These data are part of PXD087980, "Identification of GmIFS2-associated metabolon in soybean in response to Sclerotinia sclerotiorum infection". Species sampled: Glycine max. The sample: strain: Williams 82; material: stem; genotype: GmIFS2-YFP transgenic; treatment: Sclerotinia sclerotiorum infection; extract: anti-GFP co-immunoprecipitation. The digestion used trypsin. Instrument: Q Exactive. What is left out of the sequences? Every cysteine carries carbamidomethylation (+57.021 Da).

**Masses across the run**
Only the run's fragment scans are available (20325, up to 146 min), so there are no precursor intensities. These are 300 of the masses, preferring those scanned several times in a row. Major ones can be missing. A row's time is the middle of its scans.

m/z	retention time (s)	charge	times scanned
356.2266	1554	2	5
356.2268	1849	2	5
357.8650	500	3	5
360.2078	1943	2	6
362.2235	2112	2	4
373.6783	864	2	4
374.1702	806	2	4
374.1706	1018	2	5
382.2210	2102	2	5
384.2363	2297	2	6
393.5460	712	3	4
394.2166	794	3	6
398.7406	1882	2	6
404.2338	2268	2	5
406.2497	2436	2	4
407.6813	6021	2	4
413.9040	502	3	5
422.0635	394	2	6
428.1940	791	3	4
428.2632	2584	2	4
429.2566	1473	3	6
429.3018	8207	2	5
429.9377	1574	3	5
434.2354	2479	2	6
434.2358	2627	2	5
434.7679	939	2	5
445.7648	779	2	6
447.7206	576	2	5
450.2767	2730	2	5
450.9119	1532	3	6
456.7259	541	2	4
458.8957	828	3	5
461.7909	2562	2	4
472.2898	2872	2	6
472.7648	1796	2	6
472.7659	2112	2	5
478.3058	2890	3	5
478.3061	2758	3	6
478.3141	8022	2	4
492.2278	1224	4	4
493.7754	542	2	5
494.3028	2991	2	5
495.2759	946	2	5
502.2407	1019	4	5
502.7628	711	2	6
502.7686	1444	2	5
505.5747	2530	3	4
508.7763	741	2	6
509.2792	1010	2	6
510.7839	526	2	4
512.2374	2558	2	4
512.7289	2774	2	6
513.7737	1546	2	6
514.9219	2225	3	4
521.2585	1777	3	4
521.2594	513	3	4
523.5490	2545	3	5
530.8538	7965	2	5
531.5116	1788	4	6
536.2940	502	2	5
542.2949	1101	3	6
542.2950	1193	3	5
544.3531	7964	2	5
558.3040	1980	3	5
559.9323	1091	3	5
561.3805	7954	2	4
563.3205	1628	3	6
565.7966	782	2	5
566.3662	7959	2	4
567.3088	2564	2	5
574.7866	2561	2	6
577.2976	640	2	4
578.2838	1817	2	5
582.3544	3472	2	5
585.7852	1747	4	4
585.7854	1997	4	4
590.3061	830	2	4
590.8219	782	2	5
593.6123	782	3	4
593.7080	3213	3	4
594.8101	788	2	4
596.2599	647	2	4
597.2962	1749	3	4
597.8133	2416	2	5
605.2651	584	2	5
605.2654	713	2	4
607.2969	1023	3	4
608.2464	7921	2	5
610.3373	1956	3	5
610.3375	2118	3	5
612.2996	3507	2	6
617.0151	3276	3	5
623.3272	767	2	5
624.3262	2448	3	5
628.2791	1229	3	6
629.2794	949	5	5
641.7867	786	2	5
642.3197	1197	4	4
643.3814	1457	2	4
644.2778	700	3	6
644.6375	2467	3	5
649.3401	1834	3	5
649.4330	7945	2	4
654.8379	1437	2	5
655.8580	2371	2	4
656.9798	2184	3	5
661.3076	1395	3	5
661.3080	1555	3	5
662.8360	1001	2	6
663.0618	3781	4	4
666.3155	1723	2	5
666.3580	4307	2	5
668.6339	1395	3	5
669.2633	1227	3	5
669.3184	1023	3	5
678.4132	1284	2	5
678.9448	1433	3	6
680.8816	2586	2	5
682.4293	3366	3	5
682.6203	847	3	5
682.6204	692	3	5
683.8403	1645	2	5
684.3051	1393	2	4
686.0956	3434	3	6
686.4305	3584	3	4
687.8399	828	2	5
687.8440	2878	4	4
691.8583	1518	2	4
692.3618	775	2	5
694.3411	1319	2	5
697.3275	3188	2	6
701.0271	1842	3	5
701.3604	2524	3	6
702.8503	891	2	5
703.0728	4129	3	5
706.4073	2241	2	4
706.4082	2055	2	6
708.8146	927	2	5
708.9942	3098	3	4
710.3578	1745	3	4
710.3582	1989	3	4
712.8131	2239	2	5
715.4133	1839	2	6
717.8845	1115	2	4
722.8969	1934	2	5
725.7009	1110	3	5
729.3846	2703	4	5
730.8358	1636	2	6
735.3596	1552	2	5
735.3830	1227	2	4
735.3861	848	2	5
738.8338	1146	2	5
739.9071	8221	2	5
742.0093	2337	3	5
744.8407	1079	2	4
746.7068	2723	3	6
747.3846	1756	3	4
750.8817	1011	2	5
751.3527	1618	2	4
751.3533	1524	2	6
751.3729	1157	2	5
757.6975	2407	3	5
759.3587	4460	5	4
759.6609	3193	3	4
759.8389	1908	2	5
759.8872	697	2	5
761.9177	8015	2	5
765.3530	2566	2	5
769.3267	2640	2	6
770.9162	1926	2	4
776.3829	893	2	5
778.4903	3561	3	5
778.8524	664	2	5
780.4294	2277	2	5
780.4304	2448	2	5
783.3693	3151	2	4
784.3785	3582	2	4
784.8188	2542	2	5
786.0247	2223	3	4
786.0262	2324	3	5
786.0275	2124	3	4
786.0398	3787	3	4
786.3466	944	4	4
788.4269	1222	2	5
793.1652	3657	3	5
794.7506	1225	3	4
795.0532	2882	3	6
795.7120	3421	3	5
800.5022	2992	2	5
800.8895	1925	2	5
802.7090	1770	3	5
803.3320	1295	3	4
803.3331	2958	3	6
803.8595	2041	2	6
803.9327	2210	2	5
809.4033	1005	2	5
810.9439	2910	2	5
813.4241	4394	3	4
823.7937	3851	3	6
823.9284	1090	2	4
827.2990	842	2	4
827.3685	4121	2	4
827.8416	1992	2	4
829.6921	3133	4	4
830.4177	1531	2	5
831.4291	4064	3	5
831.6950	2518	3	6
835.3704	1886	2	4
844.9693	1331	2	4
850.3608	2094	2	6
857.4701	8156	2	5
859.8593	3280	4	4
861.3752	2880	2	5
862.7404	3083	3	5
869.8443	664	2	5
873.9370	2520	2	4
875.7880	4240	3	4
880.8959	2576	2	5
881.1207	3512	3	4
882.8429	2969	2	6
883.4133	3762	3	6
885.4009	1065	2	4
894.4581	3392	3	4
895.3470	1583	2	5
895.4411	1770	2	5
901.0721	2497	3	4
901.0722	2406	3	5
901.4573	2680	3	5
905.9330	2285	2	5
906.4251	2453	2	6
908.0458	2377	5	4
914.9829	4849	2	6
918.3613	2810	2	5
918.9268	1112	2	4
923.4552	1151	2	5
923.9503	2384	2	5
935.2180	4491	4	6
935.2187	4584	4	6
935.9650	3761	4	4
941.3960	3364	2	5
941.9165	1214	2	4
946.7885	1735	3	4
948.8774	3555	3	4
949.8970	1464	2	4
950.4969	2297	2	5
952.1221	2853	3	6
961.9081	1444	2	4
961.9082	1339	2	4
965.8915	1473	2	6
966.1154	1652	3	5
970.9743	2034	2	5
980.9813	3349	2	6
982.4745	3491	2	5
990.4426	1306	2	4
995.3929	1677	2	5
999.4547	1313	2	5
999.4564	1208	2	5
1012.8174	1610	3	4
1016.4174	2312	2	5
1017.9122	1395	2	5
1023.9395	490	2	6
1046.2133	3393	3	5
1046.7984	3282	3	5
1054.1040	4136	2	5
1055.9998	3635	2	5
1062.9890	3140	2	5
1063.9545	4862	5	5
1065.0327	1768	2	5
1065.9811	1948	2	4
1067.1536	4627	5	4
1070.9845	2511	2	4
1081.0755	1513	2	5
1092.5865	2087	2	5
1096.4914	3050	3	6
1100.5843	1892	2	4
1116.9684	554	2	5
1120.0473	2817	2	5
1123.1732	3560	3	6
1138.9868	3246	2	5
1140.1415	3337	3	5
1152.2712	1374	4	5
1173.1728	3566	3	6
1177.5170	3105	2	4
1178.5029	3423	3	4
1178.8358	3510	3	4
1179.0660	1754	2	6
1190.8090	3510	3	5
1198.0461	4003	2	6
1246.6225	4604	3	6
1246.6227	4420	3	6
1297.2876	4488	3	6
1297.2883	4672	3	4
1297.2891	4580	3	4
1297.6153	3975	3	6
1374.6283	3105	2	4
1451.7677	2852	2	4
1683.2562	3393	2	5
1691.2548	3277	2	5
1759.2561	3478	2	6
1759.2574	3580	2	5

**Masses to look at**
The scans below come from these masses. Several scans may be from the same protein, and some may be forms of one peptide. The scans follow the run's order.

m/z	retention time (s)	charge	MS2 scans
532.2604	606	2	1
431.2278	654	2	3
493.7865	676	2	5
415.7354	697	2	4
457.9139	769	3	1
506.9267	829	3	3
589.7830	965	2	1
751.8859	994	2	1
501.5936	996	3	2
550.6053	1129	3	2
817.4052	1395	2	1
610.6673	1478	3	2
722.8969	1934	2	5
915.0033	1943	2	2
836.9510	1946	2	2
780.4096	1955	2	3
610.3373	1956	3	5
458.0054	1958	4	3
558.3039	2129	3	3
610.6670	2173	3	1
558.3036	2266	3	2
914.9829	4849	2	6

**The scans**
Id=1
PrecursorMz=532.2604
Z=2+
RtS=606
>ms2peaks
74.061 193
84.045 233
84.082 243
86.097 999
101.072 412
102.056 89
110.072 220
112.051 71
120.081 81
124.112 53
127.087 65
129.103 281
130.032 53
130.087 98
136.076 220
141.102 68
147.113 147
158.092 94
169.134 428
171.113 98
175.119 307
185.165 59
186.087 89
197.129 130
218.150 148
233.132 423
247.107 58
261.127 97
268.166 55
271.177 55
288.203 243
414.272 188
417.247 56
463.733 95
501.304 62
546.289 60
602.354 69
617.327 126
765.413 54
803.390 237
Possible peptides:
1) M(+15.99)LGEAEEIR (0.99)
Source protein: 2-hydroxyisoflavanone synthase (IFS2, Q9SWR5)
Annotated peaks:
86.097 L/I immonium
233.132 a2
175.119 y1
288.203 y2
803.390 y7
84.045 E-H2O immonium
197.129 b2-CH4SO
617.327 y5
261.127 b2
158.092 y1-NH3
102.056 E immonium
546.289 y4
417.247 y3
271.177 y2-NH3

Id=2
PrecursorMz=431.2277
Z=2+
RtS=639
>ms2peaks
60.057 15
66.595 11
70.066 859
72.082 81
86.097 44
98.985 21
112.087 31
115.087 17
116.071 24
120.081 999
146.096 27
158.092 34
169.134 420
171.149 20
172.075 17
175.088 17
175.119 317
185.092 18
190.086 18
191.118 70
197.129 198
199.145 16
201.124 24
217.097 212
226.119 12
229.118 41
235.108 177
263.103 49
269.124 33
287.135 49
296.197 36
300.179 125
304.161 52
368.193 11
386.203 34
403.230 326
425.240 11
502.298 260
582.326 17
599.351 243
Possible peptides:
1) FDPVVER (0.99)
Source protein: 2-hydroxyisoflavanone synthase (IFS2, Q9SWR5)
Annotated peaks:
120.081 F immonium
70.066 P immonium
169.134 internal-PV-CO
403.230 y3
175.119 y1
502.298 y4
599.351 y5
197.129 internal-PV
235.108 a2
300.179 y5++
72.082 V immonium
304.161 y2
287.135 y2-NH3
263.103 b2
229.118 internal-VE
296.197 internal-PVV
158.092 y1-NH3
386.203 y3-NH3
112.087 R-NH3 immonium
201.124 internal-VE-CO
171.149 internal-VV-CO
582.326 y5-NH3
199.145 internal-VV
425.240 internal-PVVE

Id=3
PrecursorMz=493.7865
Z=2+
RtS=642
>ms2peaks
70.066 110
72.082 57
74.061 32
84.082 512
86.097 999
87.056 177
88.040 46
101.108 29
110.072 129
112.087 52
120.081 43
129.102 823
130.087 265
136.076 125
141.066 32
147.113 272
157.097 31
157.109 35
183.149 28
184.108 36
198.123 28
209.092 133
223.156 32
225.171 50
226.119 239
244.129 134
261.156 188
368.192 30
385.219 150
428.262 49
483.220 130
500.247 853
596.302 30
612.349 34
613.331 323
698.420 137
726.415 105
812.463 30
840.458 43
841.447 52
Possible peptides:
1) RIDDILNK (0.99)
Source protein: 2-hydroxyisoflavanone synthase (IFS2, Q9SWR5)
Annotated peaks:
86.097 L/I immonium
500.247 b4
129.102 y1-H2O
84.082 K-NH3 immonium
613.331 b5
147.113 y1
130.087 y1-NH3
261.156 y2
87.056 N immonium
385.219 b3
698.420 a6
244.129 y2-NH3
483.220 b4-NH3
726.415 b6
112.087 R-NH3 immonium
88.040 D immonium
840.458 b7
596.302 b5-NH3
368.192 b3-NH3
812.463 a7
101.108 K immonium

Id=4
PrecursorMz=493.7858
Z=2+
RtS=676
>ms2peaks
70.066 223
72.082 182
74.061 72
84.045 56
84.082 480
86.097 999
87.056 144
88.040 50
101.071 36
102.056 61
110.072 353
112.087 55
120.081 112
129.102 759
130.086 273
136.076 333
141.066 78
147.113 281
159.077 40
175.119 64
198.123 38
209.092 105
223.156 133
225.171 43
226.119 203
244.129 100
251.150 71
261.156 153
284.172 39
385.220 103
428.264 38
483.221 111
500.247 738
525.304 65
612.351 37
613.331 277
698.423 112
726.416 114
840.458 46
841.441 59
Same precursor as scan 3. Shared peaks include that scan's b3, b4, b5, b6, b7, y1 and y2.
Possible peptides:
1) RIDDILNK (0.99)
Source protein: 2-hydroxyisoflavanone synthase (IFS2, Q9SWR5)
Annotated peaks:
86.097 L/I immonium
129.102 y1-H2O
500.247 b4
84.082 K-NH3 immonium
147.113 y1
613.331 b5
130.086 y1-NH3
261.156 y2
87.056 N immonium
726.416 b6
698.423 a6
483.221 b4-NH3
385.220 b3
244.129 y2-NH3
112.087 R-NH3 immonium
88.040 D immonium
840.458 b7

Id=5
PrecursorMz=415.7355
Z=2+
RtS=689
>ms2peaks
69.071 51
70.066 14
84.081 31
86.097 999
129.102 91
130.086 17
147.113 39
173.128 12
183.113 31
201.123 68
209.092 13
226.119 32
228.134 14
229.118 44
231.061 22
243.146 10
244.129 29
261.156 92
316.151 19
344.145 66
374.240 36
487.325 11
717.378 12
Relative to scan 4, the neutral mass is about 156.10 Da lighter. Recurring here: scan 4's y1 and y2. Moved by the same mass: that scan's b3 to 229.118 (b2 here), b4 to 344.145 (b3 here).
Possible peptides:
1) IDDILNK (0.99)
Source protein: 2-hydroxyisoflavanone synthase (IFS2, Q9SWR5)
Annotated peaks:
86.097 L/I immonium
261.156 y2
129.102 y1-H2O
201.123 a2
344.145 b3
229.118 b2
147.113 y1
374.240 y3
84.081 K-NH3 immonium
244.129 y2-NH3
231.061 internal-DD
316.151 a3
130.086 y1-NH3
228.134 internal-LN
717.378 y6
487.325 y4
243.146 y2-H2O

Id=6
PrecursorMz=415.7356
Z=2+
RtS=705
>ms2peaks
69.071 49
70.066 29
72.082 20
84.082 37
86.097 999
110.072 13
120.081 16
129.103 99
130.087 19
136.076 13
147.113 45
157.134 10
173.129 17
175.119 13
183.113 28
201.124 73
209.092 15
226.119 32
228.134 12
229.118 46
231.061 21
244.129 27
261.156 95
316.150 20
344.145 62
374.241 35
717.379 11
The same precursor as scan 5 and at about the same time. Recurring here: that scan's b2, b3, y1, y2, y3 and y6.
Possible peptides:
1) IDDILNK (0.99)
Source protein: 2-hydroxyisoflavanone synthase (IFS2, Q9SWR5)
Annotated peaks:
86.097 L/I immonium
129.103 y1-H2O
261.156 y2
201.124 a2
344.145 b3
229.118 b2
147.113 y1
84.082 K-NH3 immonium
374.241 y3
244.129 y2-NH3
231.061 internal-DD
316.150 a3
130.087 y1-NH3
228.134 internal-LN
717.379 y6

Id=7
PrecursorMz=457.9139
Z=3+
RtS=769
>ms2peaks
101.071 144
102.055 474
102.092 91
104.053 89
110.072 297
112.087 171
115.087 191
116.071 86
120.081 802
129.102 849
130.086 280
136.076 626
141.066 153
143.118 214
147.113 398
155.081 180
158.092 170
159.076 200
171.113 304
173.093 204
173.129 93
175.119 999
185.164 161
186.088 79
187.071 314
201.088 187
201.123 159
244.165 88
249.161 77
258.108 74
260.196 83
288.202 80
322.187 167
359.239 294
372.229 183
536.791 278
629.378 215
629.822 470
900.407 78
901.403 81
Possible peptides:
1) LGEAEEIRDIAR (0.99)
Source protein: 2-hydroxyisoflavanone synthase (IFS2, Q9SWR5)
Annotated peaks:
175.119 y1
102.055 E immonium
629.822 y11++
171.113 b2
359.239 y3
536.791 y9++
143.118 a2
372.229 y6++
112.087 R-NH3 immonium
158.092 y1-NH3
258.108 internal-GEA

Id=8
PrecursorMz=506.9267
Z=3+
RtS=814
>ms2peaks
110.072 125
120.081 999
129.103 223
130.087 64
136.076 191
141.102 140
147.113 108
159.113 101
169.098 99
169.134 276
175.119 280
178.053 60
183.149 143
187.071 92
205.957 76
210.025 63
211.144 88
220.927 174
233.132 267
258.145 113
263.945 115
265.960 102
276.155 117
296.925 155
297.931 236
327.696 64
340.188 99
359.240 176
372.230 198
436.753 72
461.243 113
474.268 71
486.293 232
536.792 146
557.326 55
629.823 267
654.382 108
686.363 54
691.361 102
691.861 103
Compared with scan 7, this peptide measures about 147.04 Da heavier. The peaks in common include scan 7's y1, y3, y6++, y9++ and y11++.
Possible peptides:
1) M(+15.99)LGEAEEIRDIAR (0.99)
Source protein: 2-hydroxyisoflavanone synthase (IFS2, Q9SWR5)
Annotated peaks:
175.119 y1
233.132 a2
629.823 y11++
372.230 y6++
359.240 y3
536.792 y9++
436.753 y7++
474.268 y4
686.363 y12++

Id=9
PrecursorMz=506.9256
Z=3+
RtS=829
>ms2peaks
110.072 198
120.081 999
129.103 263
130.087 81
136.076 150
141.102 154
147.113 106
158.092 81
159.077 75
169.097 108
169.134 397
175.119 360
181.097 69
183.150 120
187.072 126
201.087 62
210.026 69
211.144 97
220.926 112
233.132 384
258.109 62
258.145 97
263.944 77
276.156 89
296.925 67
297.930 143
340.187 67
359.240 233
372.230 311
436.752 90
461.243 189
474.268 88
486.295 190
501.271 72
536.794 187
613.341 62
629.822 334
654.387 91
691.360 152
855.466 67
Same precursor as scan 8 and at about the same time. The peaks in common include scan 8's y1, y3, y4, y6++, y7++, y9++ and y11++.
Possible peptides:
1) M(+15.99)LGEAEEIRDIAR (0.99)
Source protein: 2-hydroxyisoflavanone synthase (IFS2, Q9SWR5)
Annotated peaks:
233.132 a2
175.119 y1
629.822 y11++
372.230 y6++
359.240 y3
536.794 y9++
436.752 y7++
474.268 y4
158.092 y1-NH3
501.271 y8++
855.466 y7-NH3
613.341 y5-NH3
258.109 internal-GEA

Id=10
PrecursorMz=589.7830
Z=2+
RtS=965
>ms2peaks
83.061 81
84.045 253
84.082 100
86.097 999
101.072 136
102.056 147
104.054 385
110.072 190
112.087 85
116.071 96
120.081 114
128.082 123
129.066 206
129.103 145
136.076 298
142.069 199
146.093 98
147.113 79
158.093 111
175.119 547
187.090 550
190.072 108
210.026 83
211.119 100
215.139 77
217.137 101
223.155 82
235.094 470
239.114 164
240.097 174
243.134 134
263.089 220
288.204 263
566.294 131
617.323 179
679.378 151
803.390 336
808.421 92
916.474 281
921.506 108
Relative to scan 1, the neutral mass is about 115.05 Da heavier. Recurring here: scan 1's y1, y2, y5 and y7.
Possible peptides:
1) MMLGEAEEIR (0.99)
Source protein: 2-hydroxyisoflavanone synthase (IFS2, Q9SWR5)
Annotated peaks:
86.097 L/I immonium
175.119 y1
235.094 a2
104.054 M immonium
803.390 y7
916.474 y8
288.204 y2
84.045 E-H2O immonium
263.089 b2
617.323 y5
102.056 E immonium
243.134 internal-EI
158.093 y1-NH3
112.087 R-NH3 immonium
215.139 internal-EI-CO

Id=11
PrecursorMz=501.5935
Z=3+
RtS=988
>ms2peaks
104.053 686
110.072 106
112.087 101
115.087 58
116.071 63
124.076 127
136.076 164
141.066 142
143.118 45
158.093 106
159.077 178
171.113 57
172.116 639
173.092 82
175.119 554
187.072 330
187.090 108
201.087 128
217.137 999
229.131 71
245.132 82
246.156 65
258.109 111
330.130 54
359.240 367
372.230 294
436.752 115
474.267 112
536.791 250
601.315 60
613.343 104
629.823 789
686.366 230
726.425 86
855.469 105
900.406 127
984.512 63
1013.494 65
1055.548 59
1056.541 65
Against scan 9, this peptide measures about 16.00 Da lighter. Recurring here: that scan's y1, y3, y4, y6++, y7++, y9++ and y11++.
Possible peptides:
1) MLGEAEEIRDIAR (0.99)
Source protein: 2-hydroxyisoflavanone synthase (IFS2, Q9SWR5)
Annotated peaks:
217.137 a2
629.823 y11++
104.053 M immonium
175.119 y1
359.240 y3
187.072 internal-GE
372.230 y6++
536.791 y9++
686.366 y12++
159.077 internal-GE-CO
201.087 internal-EA
436.752 y7++
474.267 y4
258.109 internal-GEA
158.093 y1-NH3
855.469 y7-NH3
613.343 y5-NH3
112.087 R-NH3 immonium
726.425 y6-NH3
173.092 internal-EA-CO
245.132 b2
229.131 y2-NH3
246.156 y2
984.512 y8-NH3
601.315 y10++
1055.548 y9-NH3
171.113 internal-LG
330.130 internal-EAE
143.118 internal-LG-CO

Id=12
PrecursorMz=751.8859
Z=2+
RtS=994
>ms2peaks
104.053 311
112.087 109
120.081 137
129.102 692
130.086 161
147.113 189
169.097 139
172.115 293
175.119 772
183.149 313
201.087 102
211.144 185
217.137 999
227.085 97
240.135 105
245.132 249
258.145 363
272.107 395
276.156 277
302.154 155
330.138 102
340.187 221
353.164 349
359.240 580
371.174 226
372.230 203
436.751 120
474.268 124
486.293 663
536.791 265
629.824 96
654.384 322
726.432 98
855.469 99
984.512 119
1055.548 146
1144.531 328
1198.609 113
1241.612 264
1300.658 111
Same neutral mass as scan 11, in a different charge state and at about the same time. Shared peaks include that scan's b2, y1, y3, y4, y6++, y7++, y9++ and y11++.
Possible peptides:
1) MLGEAEEIRDIAR (0.99)
Source protein: 2-hydroxyisoflavanone synthase (IFS2, Q9SWR5)
Annotated peaks:
217.137 a2
175.119 y1
359.240 y3
1144.531 b10
104.053 M immonium
536.791 y9++
1241.612 y11-NH3
245.132 b2
372.230 y6++
302.154 b3
1055.548 y9-NH3
474.268 y4
436.751 y7++
984.512 y8-NH3
112.087 R-NH3 immonium
201.087 internal-EA
855.469 y7-NH3
726.432 y6-NH3
629.824 y11++

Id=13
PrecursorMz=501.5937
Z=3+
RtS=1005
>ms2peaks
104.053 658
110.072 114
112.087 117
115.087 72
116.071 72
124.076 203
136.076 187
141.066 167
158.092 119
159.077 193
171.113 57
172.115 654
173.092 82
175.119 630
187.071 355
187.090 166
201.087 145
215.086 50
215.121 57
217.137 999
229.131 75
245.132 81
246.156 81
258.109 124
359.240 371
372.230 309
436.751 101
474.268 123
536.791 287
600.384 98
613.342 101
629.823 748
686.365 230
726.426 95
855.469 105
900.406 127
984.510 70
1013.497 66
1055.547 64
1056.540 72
The same precursor as scan 11 and at about the same time. Recurring here: scan 11's y2, y3, y4, y6++, y7++, y9++, y11++ and y12++.
Possible peptides:
1) MLGEAEEIRDIAR (0.99)
Source protein: 2-hydroxyisoflavanone synthase (IFS2, Q9SWR5)
Annotated peaks:
217.137 a2
629.823 y11++
104.053 M immonium
175.119 y1
359.240 y3
187.071 internal-GE
372.230 y6++
536.791 y9++
686.365 y12++
159.077 internal-GE-CO
201.087 internal-EA
258.109 internal-GEA
474.268 y4
158.092 y1-NH3
112.087 R-NH3 immonium
855.469 y7-NH3
436.751 y7++
613.342 y5-NH3
726.426 y6-NH3
173.092 internal-EA-CO
246.156 y2
245.132 b2
229.131 y2-NH3
984.510 y8-NH3
1055.547 y9-NH3
171.113 internal-LG

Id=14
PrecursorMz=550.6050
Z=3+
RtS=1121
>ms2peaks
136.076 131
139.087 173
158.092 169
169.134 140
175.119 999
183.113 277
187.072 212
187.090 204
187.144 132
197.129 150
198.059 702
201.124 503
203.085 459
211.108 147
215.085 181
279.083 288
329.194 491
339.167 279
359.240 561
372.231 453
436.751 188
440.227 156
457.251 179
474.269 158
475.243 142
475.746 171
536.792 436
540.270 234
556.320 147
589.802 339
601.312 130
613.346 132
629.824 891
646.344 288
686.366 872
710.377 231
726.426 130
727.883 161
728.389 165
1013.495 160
Relative to scan 8, this peptide measures about 131.03 Da heavier. The peaks in common include scan 8's y1, y3, y4, y6++, y7++, y9++, y11++ and y12++.
Possible peptides:
1) M(+15.99)MLGEAEEIRDIAR (0.70)
2) MM(+15.99)LGEAEEIRDIAR (0.30)
The fragments leave the site open.
Source protein: 2-hydroxyisoflavanone synthase (IFS2, Q9SWR5)
Annotated peaks under the best match:
175.119 y1
629.824 y11++
686.366 y12++
359.240 y3
372.231 y6++
536.792 y9++
279.083 b2
187.072 internal-GE
436.751 y7++
215.085 b2-CH4SO
158.092 y1-NH3
474.269 y4
613.346 y5-NH3
601.312 y10++
726.426 y6-NH3

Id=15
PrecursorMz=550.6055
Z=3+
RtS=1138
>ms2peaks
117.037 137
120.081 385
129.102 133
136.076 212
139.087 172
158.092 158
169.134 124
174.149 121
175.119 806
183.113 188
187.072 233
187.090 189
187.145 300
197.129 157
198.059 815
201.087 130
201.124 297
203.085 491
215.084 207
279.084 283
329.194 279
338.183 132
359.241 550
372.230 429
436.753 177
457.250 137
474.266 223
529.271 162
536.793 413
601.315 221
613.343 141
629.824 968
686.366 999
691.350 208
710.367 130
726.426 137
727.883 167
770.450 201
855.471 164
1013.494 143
Compared with scan 8, the neutral mass is about 131.04 Da heavier. The peaks in common include scan 8's y1, y3, y4, y6++, y7++, y9++, y11++ and y12++.
Possible peptides:
1) M(+15.99)MLGEAEEIRDIAR (0.70)
2) MM(+15.99)LGEAEEIRDIAR (0.25)
The fragments leave the site open.
Source protein: 2-hydroxyisoflavanone synthase (IFS2, Q9SWR5)
Annotated peaks under the best match:
686.366 y12++
629.824 y11++
175.119 y1
359.241 y3
372.230 y6++
536.793 y9++
279.084 b2
187.072 internal-GE
474.266 y4
601.315 y10++
215.084 b2-CH4SO
436.753 y7++
855.471 y7-NH3
529.271 precursor-CH4SO+++
158.092 y1-NH3
613.343 y5-NH3
726.426 y6-NH3
201.087 internal-EA

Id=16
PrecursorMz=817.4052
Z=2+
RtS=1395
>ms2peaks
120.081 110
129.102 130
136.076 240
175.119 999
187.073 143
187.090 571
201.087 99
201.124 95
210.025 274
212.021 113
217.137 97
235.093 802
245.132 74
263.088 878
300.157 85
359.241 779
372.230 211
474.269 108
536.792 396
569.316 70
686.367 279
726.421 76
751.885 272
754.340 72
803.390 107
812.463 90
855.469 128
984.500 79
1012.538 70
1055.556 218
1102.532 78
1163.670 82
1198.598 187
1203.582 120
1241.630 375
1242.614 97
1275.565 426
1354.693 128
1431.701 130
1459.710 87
Compared with scan 13, this peptide measures about 131.04 Da heavier. Shared peaks include scan 13's y1, y3, y4, y9++ and y12++.
Possible peptides:
1) MMLGEAEEIRDIAR (0.90)
Source protein: 2-hydroxyisoflavanone synthase (IFS2, Q9SWR5)
Annotated peaks:
175.119 y1
263.088 b2
235.093 a2
359.241 y3
1275.565 b11
536.792 y9++
1241.630 y11-NH3
686.367 y12++
751.885 y13++
1055.556 y9-NH3
187.073 internal-GE
1431.701 a13
1354.693 y12-NH3
855.469 y7-NH3
474.269 y4
201.087 internal-EA
217.137 internal-ML-CO
1459.710 b13
300.157 internal-LGE
984.500 y8-NH3
726.421 y6-NH3
245.132 internal-ML

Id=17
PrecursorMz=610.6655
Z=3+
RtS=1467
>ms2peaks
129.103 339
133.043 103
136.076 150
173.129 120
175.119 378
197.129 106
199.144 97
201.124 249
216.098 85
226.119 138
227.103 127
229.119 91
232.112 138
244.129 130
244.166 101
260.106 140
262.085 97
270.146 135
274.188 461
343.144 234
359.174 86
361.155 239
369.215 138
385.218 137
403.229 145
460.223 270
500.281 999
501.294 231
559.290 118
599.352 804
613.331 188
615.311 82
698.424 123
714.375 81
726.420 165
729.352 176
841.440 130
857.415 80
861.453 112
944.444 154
Compared with scan 3, this peptide measures about 843.42 Da heavier. Recurring here: that scan's b3, b5 and b6.
Possible peptides:
1) RIDDILN(+0.98)KFDPVVER (0.98)
Source protein: 2-hydroxyisoflavanone synthase (IFS2, Q9SWR5)
Annotated peaks:
599.352 y5
175.119 y1
613.331 b5
726.420 b6
403.229 y3
385.218 b3
841.440 b7
698.424 a6
861.453 y7
714.375 y6

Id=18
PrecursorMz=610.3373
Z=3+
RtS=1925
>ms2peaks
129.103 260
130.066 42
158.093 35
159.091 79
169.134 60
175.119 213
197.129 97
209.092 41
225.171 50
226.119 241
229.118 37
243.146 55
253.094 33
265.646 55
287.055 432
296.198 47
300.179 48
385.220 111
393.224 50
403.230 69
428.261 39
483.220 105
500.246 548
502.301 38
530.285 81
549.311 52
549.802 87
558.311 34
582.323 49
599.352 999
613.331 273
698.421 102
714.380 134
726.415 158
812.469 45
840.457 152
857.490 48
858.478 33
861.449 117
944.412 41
Compared with scan 17, the neutral mass is about 0.98 Da lighter. Recurring here: that scan's b3, b5, b6, y1, y3, y5, y6 and y7. Moved by the same mass: that scan's b7 to 840.457.
Possible peptides:
1) RIDDILNKFDPVVER (0.99)
Source protein: 2-hydroxyisoflavanone synthase (IFS2, Q9SWR5)
Annotated peaks:
599.352 y5
500.246 b4
613.331 b5
175.119 y1
726.415 b6
840.457 b7
714.380 y6
861.449 y7
385.220 b3
483.220 b4-NH3
698.421 a6
197.129 internal-PV
549.802 b9-NH3++
403.230 y3
169.134 internal-PV-CO
243.146 internal-NK
549.311 b9-H2O++
582.323 y5-NH3
300.179 y5++
296.198 internal-PVV
812.469 a7
502.301 y4
229.118 internal-ID
158.093 y1-NH3
558.311 b9++

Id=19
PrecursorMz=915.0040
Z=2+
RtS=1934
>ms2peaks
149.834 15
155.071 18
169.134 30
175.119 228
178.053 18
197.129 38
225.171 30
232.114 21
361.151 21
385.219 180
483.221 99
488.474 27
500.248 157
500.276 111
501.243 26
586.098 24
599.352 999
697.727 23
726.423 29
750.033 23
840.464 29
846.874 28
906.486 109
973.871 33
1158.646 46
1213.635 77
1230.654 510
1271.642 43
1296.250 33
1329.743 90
The same neutral mass as scan 18, in a different charge state and at about the same time. The peaks in common include that scan's b3, b4, b6, b7, y1 and y5.
Possible peptides:
1) RIDDILNKFDPVVER (0.90)
Source protein: 2-hydroxyisoflavanone synthase (IFS2, Q9SWR5)
Annotated peaks:
599.352 y5
1230.654 b10
175.119 y1
385.219 b3
500.248 b4
906.486 precursor-NH3++
483.221 b4-NH3
1329.743 y11
1213.635 b10-NH3
197.129 internal-PV
169.134 internal-PV-CO
726.423 b6
840.464 b7

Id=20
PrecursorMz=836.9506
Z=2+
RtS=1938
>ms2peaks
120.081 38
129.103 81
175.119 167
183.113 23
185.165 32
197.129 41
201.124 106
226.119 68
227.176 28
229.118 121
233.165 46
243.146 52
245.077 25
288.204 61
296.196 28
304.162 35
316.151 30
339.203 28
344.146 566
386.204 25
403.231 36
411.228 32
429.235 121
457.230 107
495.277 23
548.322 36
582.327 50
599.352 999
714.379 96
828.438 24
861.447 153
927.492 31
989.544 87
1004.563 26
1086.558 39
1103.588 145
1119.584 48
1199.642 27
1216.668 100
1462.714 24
Against scan 18, the neutral mass is about 156.10 Da lighter. Shared peaks include that scan's y1, y3, y5, y6 and y7. Moved by the same mass: scan 18's b3 to 229.118 (b2 here), b4 to 344.146 (b3 here), b5 to 457.230 (b4 here).
Possible peptides:
1) IDDILNKFDPVVER (0.99)
Source protein: 2-hydroxyisoflavanone synthase (IFS2, Q9SWR5)
Annotated peaks:
599.352 y5
344.146 b3
175.119 y1
861.447 y7
1103.588 y9
229.118 b2
429.235 a4
457.230 b4
201.124 a2
1216.668 y10
714.379 y6
989.544 y8
243.146 internal-NK
582.327 y5-NH3
197.129 internal-PV
1086.558 y9-NH3
120.081 F immonium
403.231 y3
304.162 y2
411.228 internal-DPVV
316.151 a3
227.176 internal-IL
296.196 internal-PVV
1199.642 y10-NH3
386.204 y3-NH3
828.438 precursor-NH3++
495.277 y8++

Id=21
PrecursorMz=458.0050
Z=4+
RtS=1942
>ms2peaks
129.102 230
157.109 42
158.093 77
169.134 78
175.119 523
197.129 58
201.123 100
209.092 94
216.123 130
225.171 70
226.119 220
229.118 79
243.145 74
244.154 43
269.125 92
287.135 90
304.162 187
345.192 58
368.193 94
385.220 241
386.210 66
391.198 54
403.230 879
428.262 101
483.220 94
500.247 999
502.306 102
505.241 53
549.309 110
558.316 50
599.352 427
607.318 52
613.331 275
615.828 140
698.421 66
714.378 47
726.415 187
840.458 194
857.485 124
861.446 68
Same neutral mass as scan 18, in a different charge state and at about the same time. The peaks in common include scan 18's b6, b7, b9++, y1, y3, y5, y6 and y7.
Possible peptides:
1) RIDDILNKFDPVVER (0.99)
Source protein: 2-hydroxyisoflavanone synthase (IFS2, Q9SWR5)
Annotated peaks:
500.247 b4
403.230 y3
175.119 y1
599.352 y5
613.331 b5
385.220 b3
840.458 b7
726.415 b6
304.162 y2
615.828 b10++
549.309 b9-H2O++
201.123 internal-ID-CO
483.220 b4-NH3
368.193 b3-NH3
287.135 y2-NH3
229.118 internal-ID
169.134 internal-PV-CO
158.093 y1-NH3
243.145 internal-NK
861.446 y7
698.421 a6
197.129 internal-PV
391.198 internal-KFD
505.241 internal-NKFD
607.318 b10-NH3++
558.316 b9++
714.378 y6
157.109 y1-H2O

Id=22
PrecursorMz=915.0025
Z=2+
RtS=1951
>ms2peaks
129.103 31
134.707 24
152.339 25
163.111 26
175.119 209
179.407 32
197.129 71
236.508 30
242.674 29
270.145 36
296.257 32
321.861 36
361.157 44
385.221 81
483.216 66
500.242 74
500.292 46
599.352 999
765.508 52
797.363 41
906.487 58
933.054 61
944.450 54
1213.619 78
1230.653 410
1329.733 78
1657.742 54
Same neutral mass as scan 18, in a different charge state and at about the same time. Shared peaks include that scan's b3, b4, y1 and y5.
Possible peptides:
1) RIDDILNKFDPVVER (0.90)
Source protein: 2-hydroxyisoflavanone synthase (IFS2, Q9SWR5)
Annotated peaks:
599.352 y5
1230.653 b10
175.119 y1
385.221 b3
1329.733 y11
1213.619 b10-NH3
500.242 b4
197.129 internal-PV
483.216 b4-NH3
906.487 precursor-NH3++

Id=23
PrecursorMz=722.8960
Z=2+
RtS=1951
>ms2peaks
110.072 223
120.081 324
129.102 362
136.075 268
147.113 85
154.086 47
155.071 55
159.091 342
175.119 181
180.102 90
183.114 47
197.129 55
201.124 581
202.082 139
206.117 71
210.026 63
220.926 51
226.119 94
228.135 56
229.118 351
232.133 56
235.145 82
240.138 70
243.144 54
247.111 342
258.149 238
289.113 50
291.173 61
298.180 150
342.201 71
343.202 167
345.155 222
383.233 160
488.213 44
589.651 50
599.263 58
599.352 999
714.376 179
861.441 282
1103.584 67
Relative to scan 20, this peptide measures about 228.11 Da lighter. Recurring here: scan 20's y1, y5, y6, y7 and y9. Moved by the same mass: scan 20's b4 to 229.118 (b2 here).
Possible peptides:
1) DILNKFDPVVER (0.99)
Source protein: 2-hydroxyisoflavanone synthase (IFS2, Q9SWR5)
Annotated peaks:
599.352 y5
201.124 a2
229.118 b2
120.081 F immonium
861.441 y7
175.119 y1
714.376 y6
342.201 b3
1103.584 y9
228.135 internal-LN
197.129 internal-PV
243.144 internal-NK

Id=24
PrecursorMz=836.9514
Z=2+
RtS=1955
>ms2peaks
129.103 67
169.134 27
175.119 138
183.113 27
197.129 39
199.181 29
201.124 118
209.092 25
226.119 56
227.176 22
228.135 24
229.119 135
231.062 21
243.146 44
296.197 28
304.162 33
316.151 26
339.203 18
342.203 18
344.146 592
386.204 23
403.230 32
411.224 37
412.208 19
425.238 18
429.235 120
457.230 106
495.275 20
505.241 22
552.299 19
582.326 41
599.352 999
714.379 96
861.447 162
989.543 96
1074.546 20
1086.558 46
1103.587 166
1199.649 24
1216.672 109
Same precursor as scan 20 and at about the same time. The peaks in common include scan 20's y3, y5, y6, y7, y8, y8++, y9 and y10.
Possible peptides:
1) IDDILNKFDPVVER (0.99)
Source protein: 2-hydroxyisoflavanone synthase (IFS2, Q9SWR5)
Annotated peaks:
599.352 y5
344.146 b3
1103.587 y9
861.447 y7
175.119 y1
229.119 b2
429.235 a4
201.124 a2
1216.672 y10
457.230 b4
714.379 y6
989.543 y8
1086.558 y9-NH3
243.146 internal-NK
582.326 y5-NH3
197.129 internal-PV
411.224 internal-DPVV
304.162 y2
403.230 y3
199.181 internal-IL-CO
296.197 internal-PVV
169.134 internal-PV-CO
316.151 a3
228.135 internal-LN
1199.649 y10-NH3
386.204 y3-NH3
505.241 internal-NKFD
227.176 internal-IL
231.062 internal-DD
1074.546 b9
495.275 y8++
552.299 y9++
425.238 internal-PVVE
342.203 internal-DIL

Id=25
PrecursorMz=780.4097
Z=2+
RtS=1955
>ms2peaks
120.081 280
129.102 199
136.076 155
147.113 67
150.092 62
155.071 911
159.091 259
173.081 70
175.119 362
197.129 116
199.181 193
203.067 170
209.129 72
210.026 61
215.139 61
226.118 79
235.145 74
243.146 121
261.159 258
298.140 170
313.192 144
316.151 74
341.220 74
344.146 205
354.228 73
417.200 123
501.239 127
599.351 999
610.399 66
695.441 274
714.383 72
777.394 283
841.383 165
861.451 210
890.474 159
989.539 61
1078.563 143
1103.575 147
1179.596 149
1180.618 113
Compared with scan 20, the neutral mass is about 113.08 Da lighter. Recurring here: scan 20's y1, y5, y6, y7, y8 and y9. Moved by the same mass: scan 20's b4 to 344.146 (b3 here).
Possible peptides:
1) DDILNKFDPVVER (0.99)
Source protein: 2-hydroxyisoflavanone synthase (IFS2, Q9SWR5)
Annotated peaks:
599.351 y5
175.119 y1
120.081 F immonium
861.451 y7
344.146 b3
203.067 a2
1103.575 y9
316.151 a3
341.220 internal-ILN
714.383 y6
989.539 y8

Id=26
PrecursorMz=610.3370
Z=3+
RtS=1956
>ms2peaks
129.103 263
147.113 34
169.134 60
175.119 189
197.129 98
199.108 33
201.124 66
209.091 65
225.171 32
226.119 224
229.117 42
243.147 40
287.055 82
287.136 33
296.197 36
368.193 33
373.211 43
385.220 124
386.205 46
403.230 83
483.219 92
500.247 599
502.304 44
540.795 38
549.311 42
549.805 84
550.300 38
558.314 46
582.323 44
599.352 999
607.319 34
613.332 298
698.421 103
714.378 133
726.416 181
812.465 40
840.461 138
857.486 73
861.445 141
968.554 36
The same precursor as scan 18. Shared peaks include scan 18's b7, b9++, y1, y3, y4, y5, y6 and y7.
Possible peptides:
1) RIDDILNKFDPVVER (0.99)
Source protein: 2-hydroxyisoflavanone synthase (IFS2, Q9SWR5)
Annotated peaks:
599.352 y5
500.247 b4
613.332 b5
175.119 y1
726.416 b6
861.445 y7
840.461 b7
714.378 y6
385.220 b3
698.421 a6
197.129 internal-PV
483.219 b4-NH3
549.805 b9-NH3++
403.230 y3
201.124 internal-ID-CO
169.134 internal-PV-CO
386.205 y3-NH3
558.314 b9++
502.304 y4
582.323 y5-NH3
549.311 b9-H2O++
229.117 internal-ID
812.465 a7
243.147 internal-NK
296.197 internal-PVV
968.554 b8
607.319 b10-NH3++
287.136 y2-NH3
368.193 b3-NH3

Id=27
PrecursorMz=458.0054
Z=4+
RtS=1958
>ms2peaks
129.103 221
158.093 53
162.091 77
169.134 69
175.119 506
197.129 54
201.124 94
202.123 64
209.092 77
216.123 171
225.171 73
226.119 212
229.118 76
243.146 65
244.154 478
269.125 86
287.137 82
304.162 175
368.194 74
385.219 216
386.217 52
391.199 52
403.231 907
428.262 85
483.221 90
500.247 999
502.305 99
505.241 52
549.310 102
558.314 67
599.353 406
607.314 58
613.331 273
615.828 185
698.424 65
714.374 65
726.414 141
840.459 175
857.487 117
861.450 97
The same neutral mass as scan 19, in a different charge state and at about the same time. The peaks in common include scan 19's b3, b4, b6, b7, y1 and y5.
Possible peptides:
1) RIDDILNKFDPVVER (0.99)
Source protein: 2-hydroxyisoflavanone synthase (IFS2, Q9SWR5)
Annotated peaks:
500.247 b4
403.231 y3
175.119 y1
599.353 y5
613.331 b5
385.219 b3
615.828 b10++
840.459 b7
304.162 y2
726.414 b6
549.310 b9-H2O++
861.450 y7
201.124 internal-ID-CO
483.221 b4-NH3
287.137 y2-NH3
229.118 internal-ID
368.194 b3-NH3
169.134 internal-PV-CO
558.314 b9++
698.424 a6
243.146 internal-NK
714.374 y6
607.314 b10-NH3++
197.129 internal-PV
158.093 y1-NH3
391.199 internal-KFD
505.241 internal-NKFD

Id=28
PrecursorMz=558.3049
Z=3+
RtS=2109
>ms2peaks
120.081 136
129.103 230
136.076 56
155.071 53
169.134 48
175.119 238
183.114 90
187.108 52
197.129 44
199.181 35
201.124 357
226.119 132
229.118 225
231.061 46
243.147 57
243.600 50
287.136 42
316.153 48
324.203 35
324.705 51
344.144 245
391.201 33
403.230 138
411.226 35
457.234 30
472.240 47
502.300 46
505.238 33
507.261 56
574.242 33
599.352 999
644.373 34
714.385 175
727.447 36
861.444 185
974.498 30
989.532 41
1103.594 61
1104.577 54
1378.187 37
Same neutral mass as scan 24, at another charge, but 3 min later. The peaks in common include scan 24's b4, y1, y3, y5, y6, y7, y8 and y9.
Possible peptides:
1) IDDILNKFDPVVER (0.99)
Source protein: 2-hydroxyisoflavanone synthase (IFS2, Q9SWR5)
Annotated peaks:
599.352 y5
201.124 a2
344.144 b3
175.119 y1
229.118 b2
861.444 y7
714.385 y6
403.230 y3
120.081 F immonium
1103.594 y9
243.147 internal-NK
316.153 a3
169.134 internal-PV-CO
231.061 internal-DD
502.300 y4
197.129 internal-PV
287.136 y2-NH3
989.532 y8
411.226 internal-DPVV
505.238 internal-NKFD
391.201 internal-KFD
457.234 b4

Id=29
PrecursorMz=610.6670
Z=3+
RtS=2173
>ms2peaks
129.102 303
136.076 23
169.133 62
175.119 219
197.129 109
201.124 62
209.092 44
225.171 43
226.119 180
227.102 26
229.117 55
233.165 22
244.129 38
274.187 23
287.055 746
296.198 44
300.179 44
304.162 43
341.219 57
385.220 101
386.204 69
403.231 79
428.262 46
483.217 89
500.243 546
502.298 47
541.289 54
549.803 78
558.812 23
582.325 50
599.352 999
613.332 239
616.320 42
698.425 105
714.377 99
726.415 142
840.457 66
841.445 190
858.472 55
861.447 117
The same precursor as scan 17, but 12 min later. Shared peaks include that scan's b5, b6, b7, y1, y3, y5, y6 and y7.
Possible peptides:
1) RIDDILN(+0.98)KFDPVVER (0.98)
Source protein: 2-hydroxyisoflavanone synthase (IFS2, Q9SWR5)
Annotated peaks:
599.352 y5
500.243 b4
613.332 b5
175.119 y1
841.445 b7
726.415 b6
861.447 y7
197.129 internal-PV
698.425 a6
385.220 b3
714.377 y6
483.217 b4-NH3
403.231 y3
549.803 b9-H2O++
386.204 y3-NH3
169.133 internal-PV-CO
201.124 internal-ID-CO
229.117 internal-ID
582.325 y5-NH3
502.298 y4
296.198 internal-PVV
300.179 y5++
304.162 y2
616.320 b10++
244.129 internal-N(+0.98)K
558.812 b9++

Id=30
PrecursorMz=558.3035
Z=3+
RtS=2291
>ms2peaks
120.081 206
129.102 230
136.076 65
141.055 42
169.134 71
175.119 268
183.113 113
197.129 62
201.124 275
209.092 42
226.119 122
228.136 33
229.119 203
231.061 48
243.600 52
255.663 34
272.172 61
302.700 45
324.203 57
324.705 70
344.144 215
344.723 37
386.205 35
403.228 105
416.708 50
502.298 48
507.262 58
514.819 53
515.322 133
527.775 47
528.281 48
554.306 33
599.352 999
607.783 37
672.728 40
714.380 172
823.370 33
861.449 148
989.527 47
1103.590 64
Same neutral mass as scan 24, in a different charge state, but 6 min later. Recurring here: scan 24's b3, y1, y3, y5, y6, y7, y8 and y9.
Possible peptides:
1) IDDILNKFDPVVER (0.99)
Source protein: 2-hydroxyisoflavanone synthase (IFS2, Q9SWR5)
Annotated peaks:
599.352 y5
201.124 a2
175.119 y1
344.144 b3
120.081 F immonium
229.119 b2
714.380 y6
861.449 y7
403.228 y3
169.134 internal-PV-CO
1103.590 y9
197.129 internal-PV
502.298 y4
231.061 internal-DD
989.527 y8
386.205 y3-NH3
228.136 internal-LN

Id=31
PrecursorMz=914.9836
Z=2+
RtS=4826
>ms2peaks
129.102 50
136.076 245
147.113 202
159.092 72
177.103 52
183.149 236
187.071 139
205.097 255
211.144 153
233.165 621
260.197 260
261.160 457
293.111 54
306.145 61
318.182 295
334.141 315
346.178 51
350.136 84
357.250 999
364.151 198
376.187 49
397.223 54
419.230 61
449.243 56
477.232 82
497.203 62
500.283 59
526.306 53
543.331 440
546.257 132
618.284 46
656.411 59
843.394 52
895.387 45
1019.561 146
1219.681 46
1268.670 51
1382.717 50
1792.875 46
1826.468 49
Possible peptides:
1) IFGEYSLTDFIWPLK (0.99)
Source protein: 2-hydroxyisoflavanone synthase (IFS2, Q9SWR5)
Annotated peaks:
357.250 y3
233.165 a2
261.160 b2
543.331 y4
334.141 internal-FGE
318.182 b3
260.197 y2
205.097 internal-FG
136.076 Y immonium
183.149 internal-PL-CO
147.113 y1
364.151 internal-TDF
211.144 internal-PL
1019.561 y8
187.071 internal-GE
350.136 internal-GEY
477.232 internal-LTDF
159.092 W immonium
497.203 internal-FGEY
656.411 y5
293.111 internal-EY
397.223 internal-IWP
526.306 y4-NH3
177.103 internal-FG-CO
129.102 y1-H2O
376.187 internal-DFI
1219.681 y10

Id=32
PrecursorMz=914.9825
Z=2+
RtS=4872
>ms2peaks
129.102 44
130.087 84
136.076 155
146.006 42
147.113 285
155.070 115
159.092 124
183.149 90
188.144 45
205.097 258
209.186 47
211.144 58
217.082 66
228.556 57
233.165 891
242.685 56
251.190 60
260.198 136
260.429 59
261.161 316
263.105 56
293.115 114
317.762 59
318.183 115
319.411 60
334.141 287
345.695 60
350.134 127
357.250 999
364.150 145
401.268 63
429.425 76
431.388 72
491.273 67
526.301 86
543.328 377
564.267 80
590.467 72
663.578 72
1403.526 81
The same precursor as scan 31. Recurring here: that scan's b2, b3, y1, y2, y3 and y4.
Possible peptides:
1) IFGEYSLTDFIWPLK (0.90)
Source protein: 2-hydroxyisoflavanone synthase (IFS2, Q9SWR5)
Annotated peaks:
357.250 y3
233.165 a2
543.328 y4
261.161 b2
334.141 internal-FGE
147.113 y1
205.097 internal-FG
136.076 Y immonium
364.150 internal-TDF
260.198 y2
350.134 internal-GEY
159.092 W immonium
318.183 b3
293.115 internal-EY
183.149 internal-PL-CO
526.301 y4-NH3
130.087 y1-NH3
217.082 internal-TD
211.144 internal-PL
263.105 internal-DF
129.102 y1-H2O

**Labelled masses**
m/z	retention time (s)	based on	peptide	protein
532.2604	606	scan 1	M(+15.99)LGEAEEIR	IFS2
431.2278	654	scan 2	FDPVVER	IFS2
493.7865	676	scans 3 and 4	RIDDILNK	IFS2
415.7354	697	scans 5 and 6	IDDILNK	IFS2
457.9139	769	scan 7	LGEAEEIRDIAR	IFS2
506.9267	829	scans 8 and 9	M(+15.99)LGEAEEIRDIAR	IFS2
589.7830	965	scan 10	MMLGEAEEIR	IFS2
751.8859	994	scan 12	MLGEAEEIRDIAR	IFS2
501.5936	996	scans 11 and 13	MLGEAEEIRDIAR	IFS2
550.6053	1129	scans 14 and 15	M(+15.99)MLGEAEEIRDIAR (site uncertain)	IFS2
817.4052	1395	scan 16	MMLGEAEEIRDIAR	IFS2
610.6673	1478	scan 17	RIDDILN(+0.98)KFDPVVER	IFS2
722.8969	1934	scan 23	DILNKFDPVVER	IFS2
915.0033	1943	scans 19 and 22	RIDDILNKFDPVVER	IFS2
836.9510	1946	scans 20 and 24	IDDILNKFDPVVER	IFS2
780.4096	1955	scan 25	DDILNKFDPVVER	IFS2
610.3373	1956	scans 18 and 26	RIDDILNKFDPVVER	IFS2
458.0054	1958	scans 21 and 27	RIDDILNKFDPVVER	IFS2
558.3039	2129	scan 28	IDDILNKFDPVVER	IFS2
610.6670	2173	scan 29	RIDDILN(+0.98)KFDPVVER	IFS2
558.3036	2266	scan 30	IDDILNKFDPVVER	IFS2
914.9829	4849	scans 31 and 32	IFGEYSLTDFIWPLK	IFS2

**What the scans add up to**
- Scans 1, 2, 3, 4, 5, 6, 7, 8, 9, 10, 11, 12, 13, 14, 15, 16, 17, 18, 19, 20, 21, 22, 23, 24, 25, 26, 27, 28, 29, 30, 31 and 32: 13 peptides of 2-hydroxyisoflavanone synthase (IFS2, Q9SWR5). These scans cover residues 190-203, 208-222 and 232-246 of its 521 residues.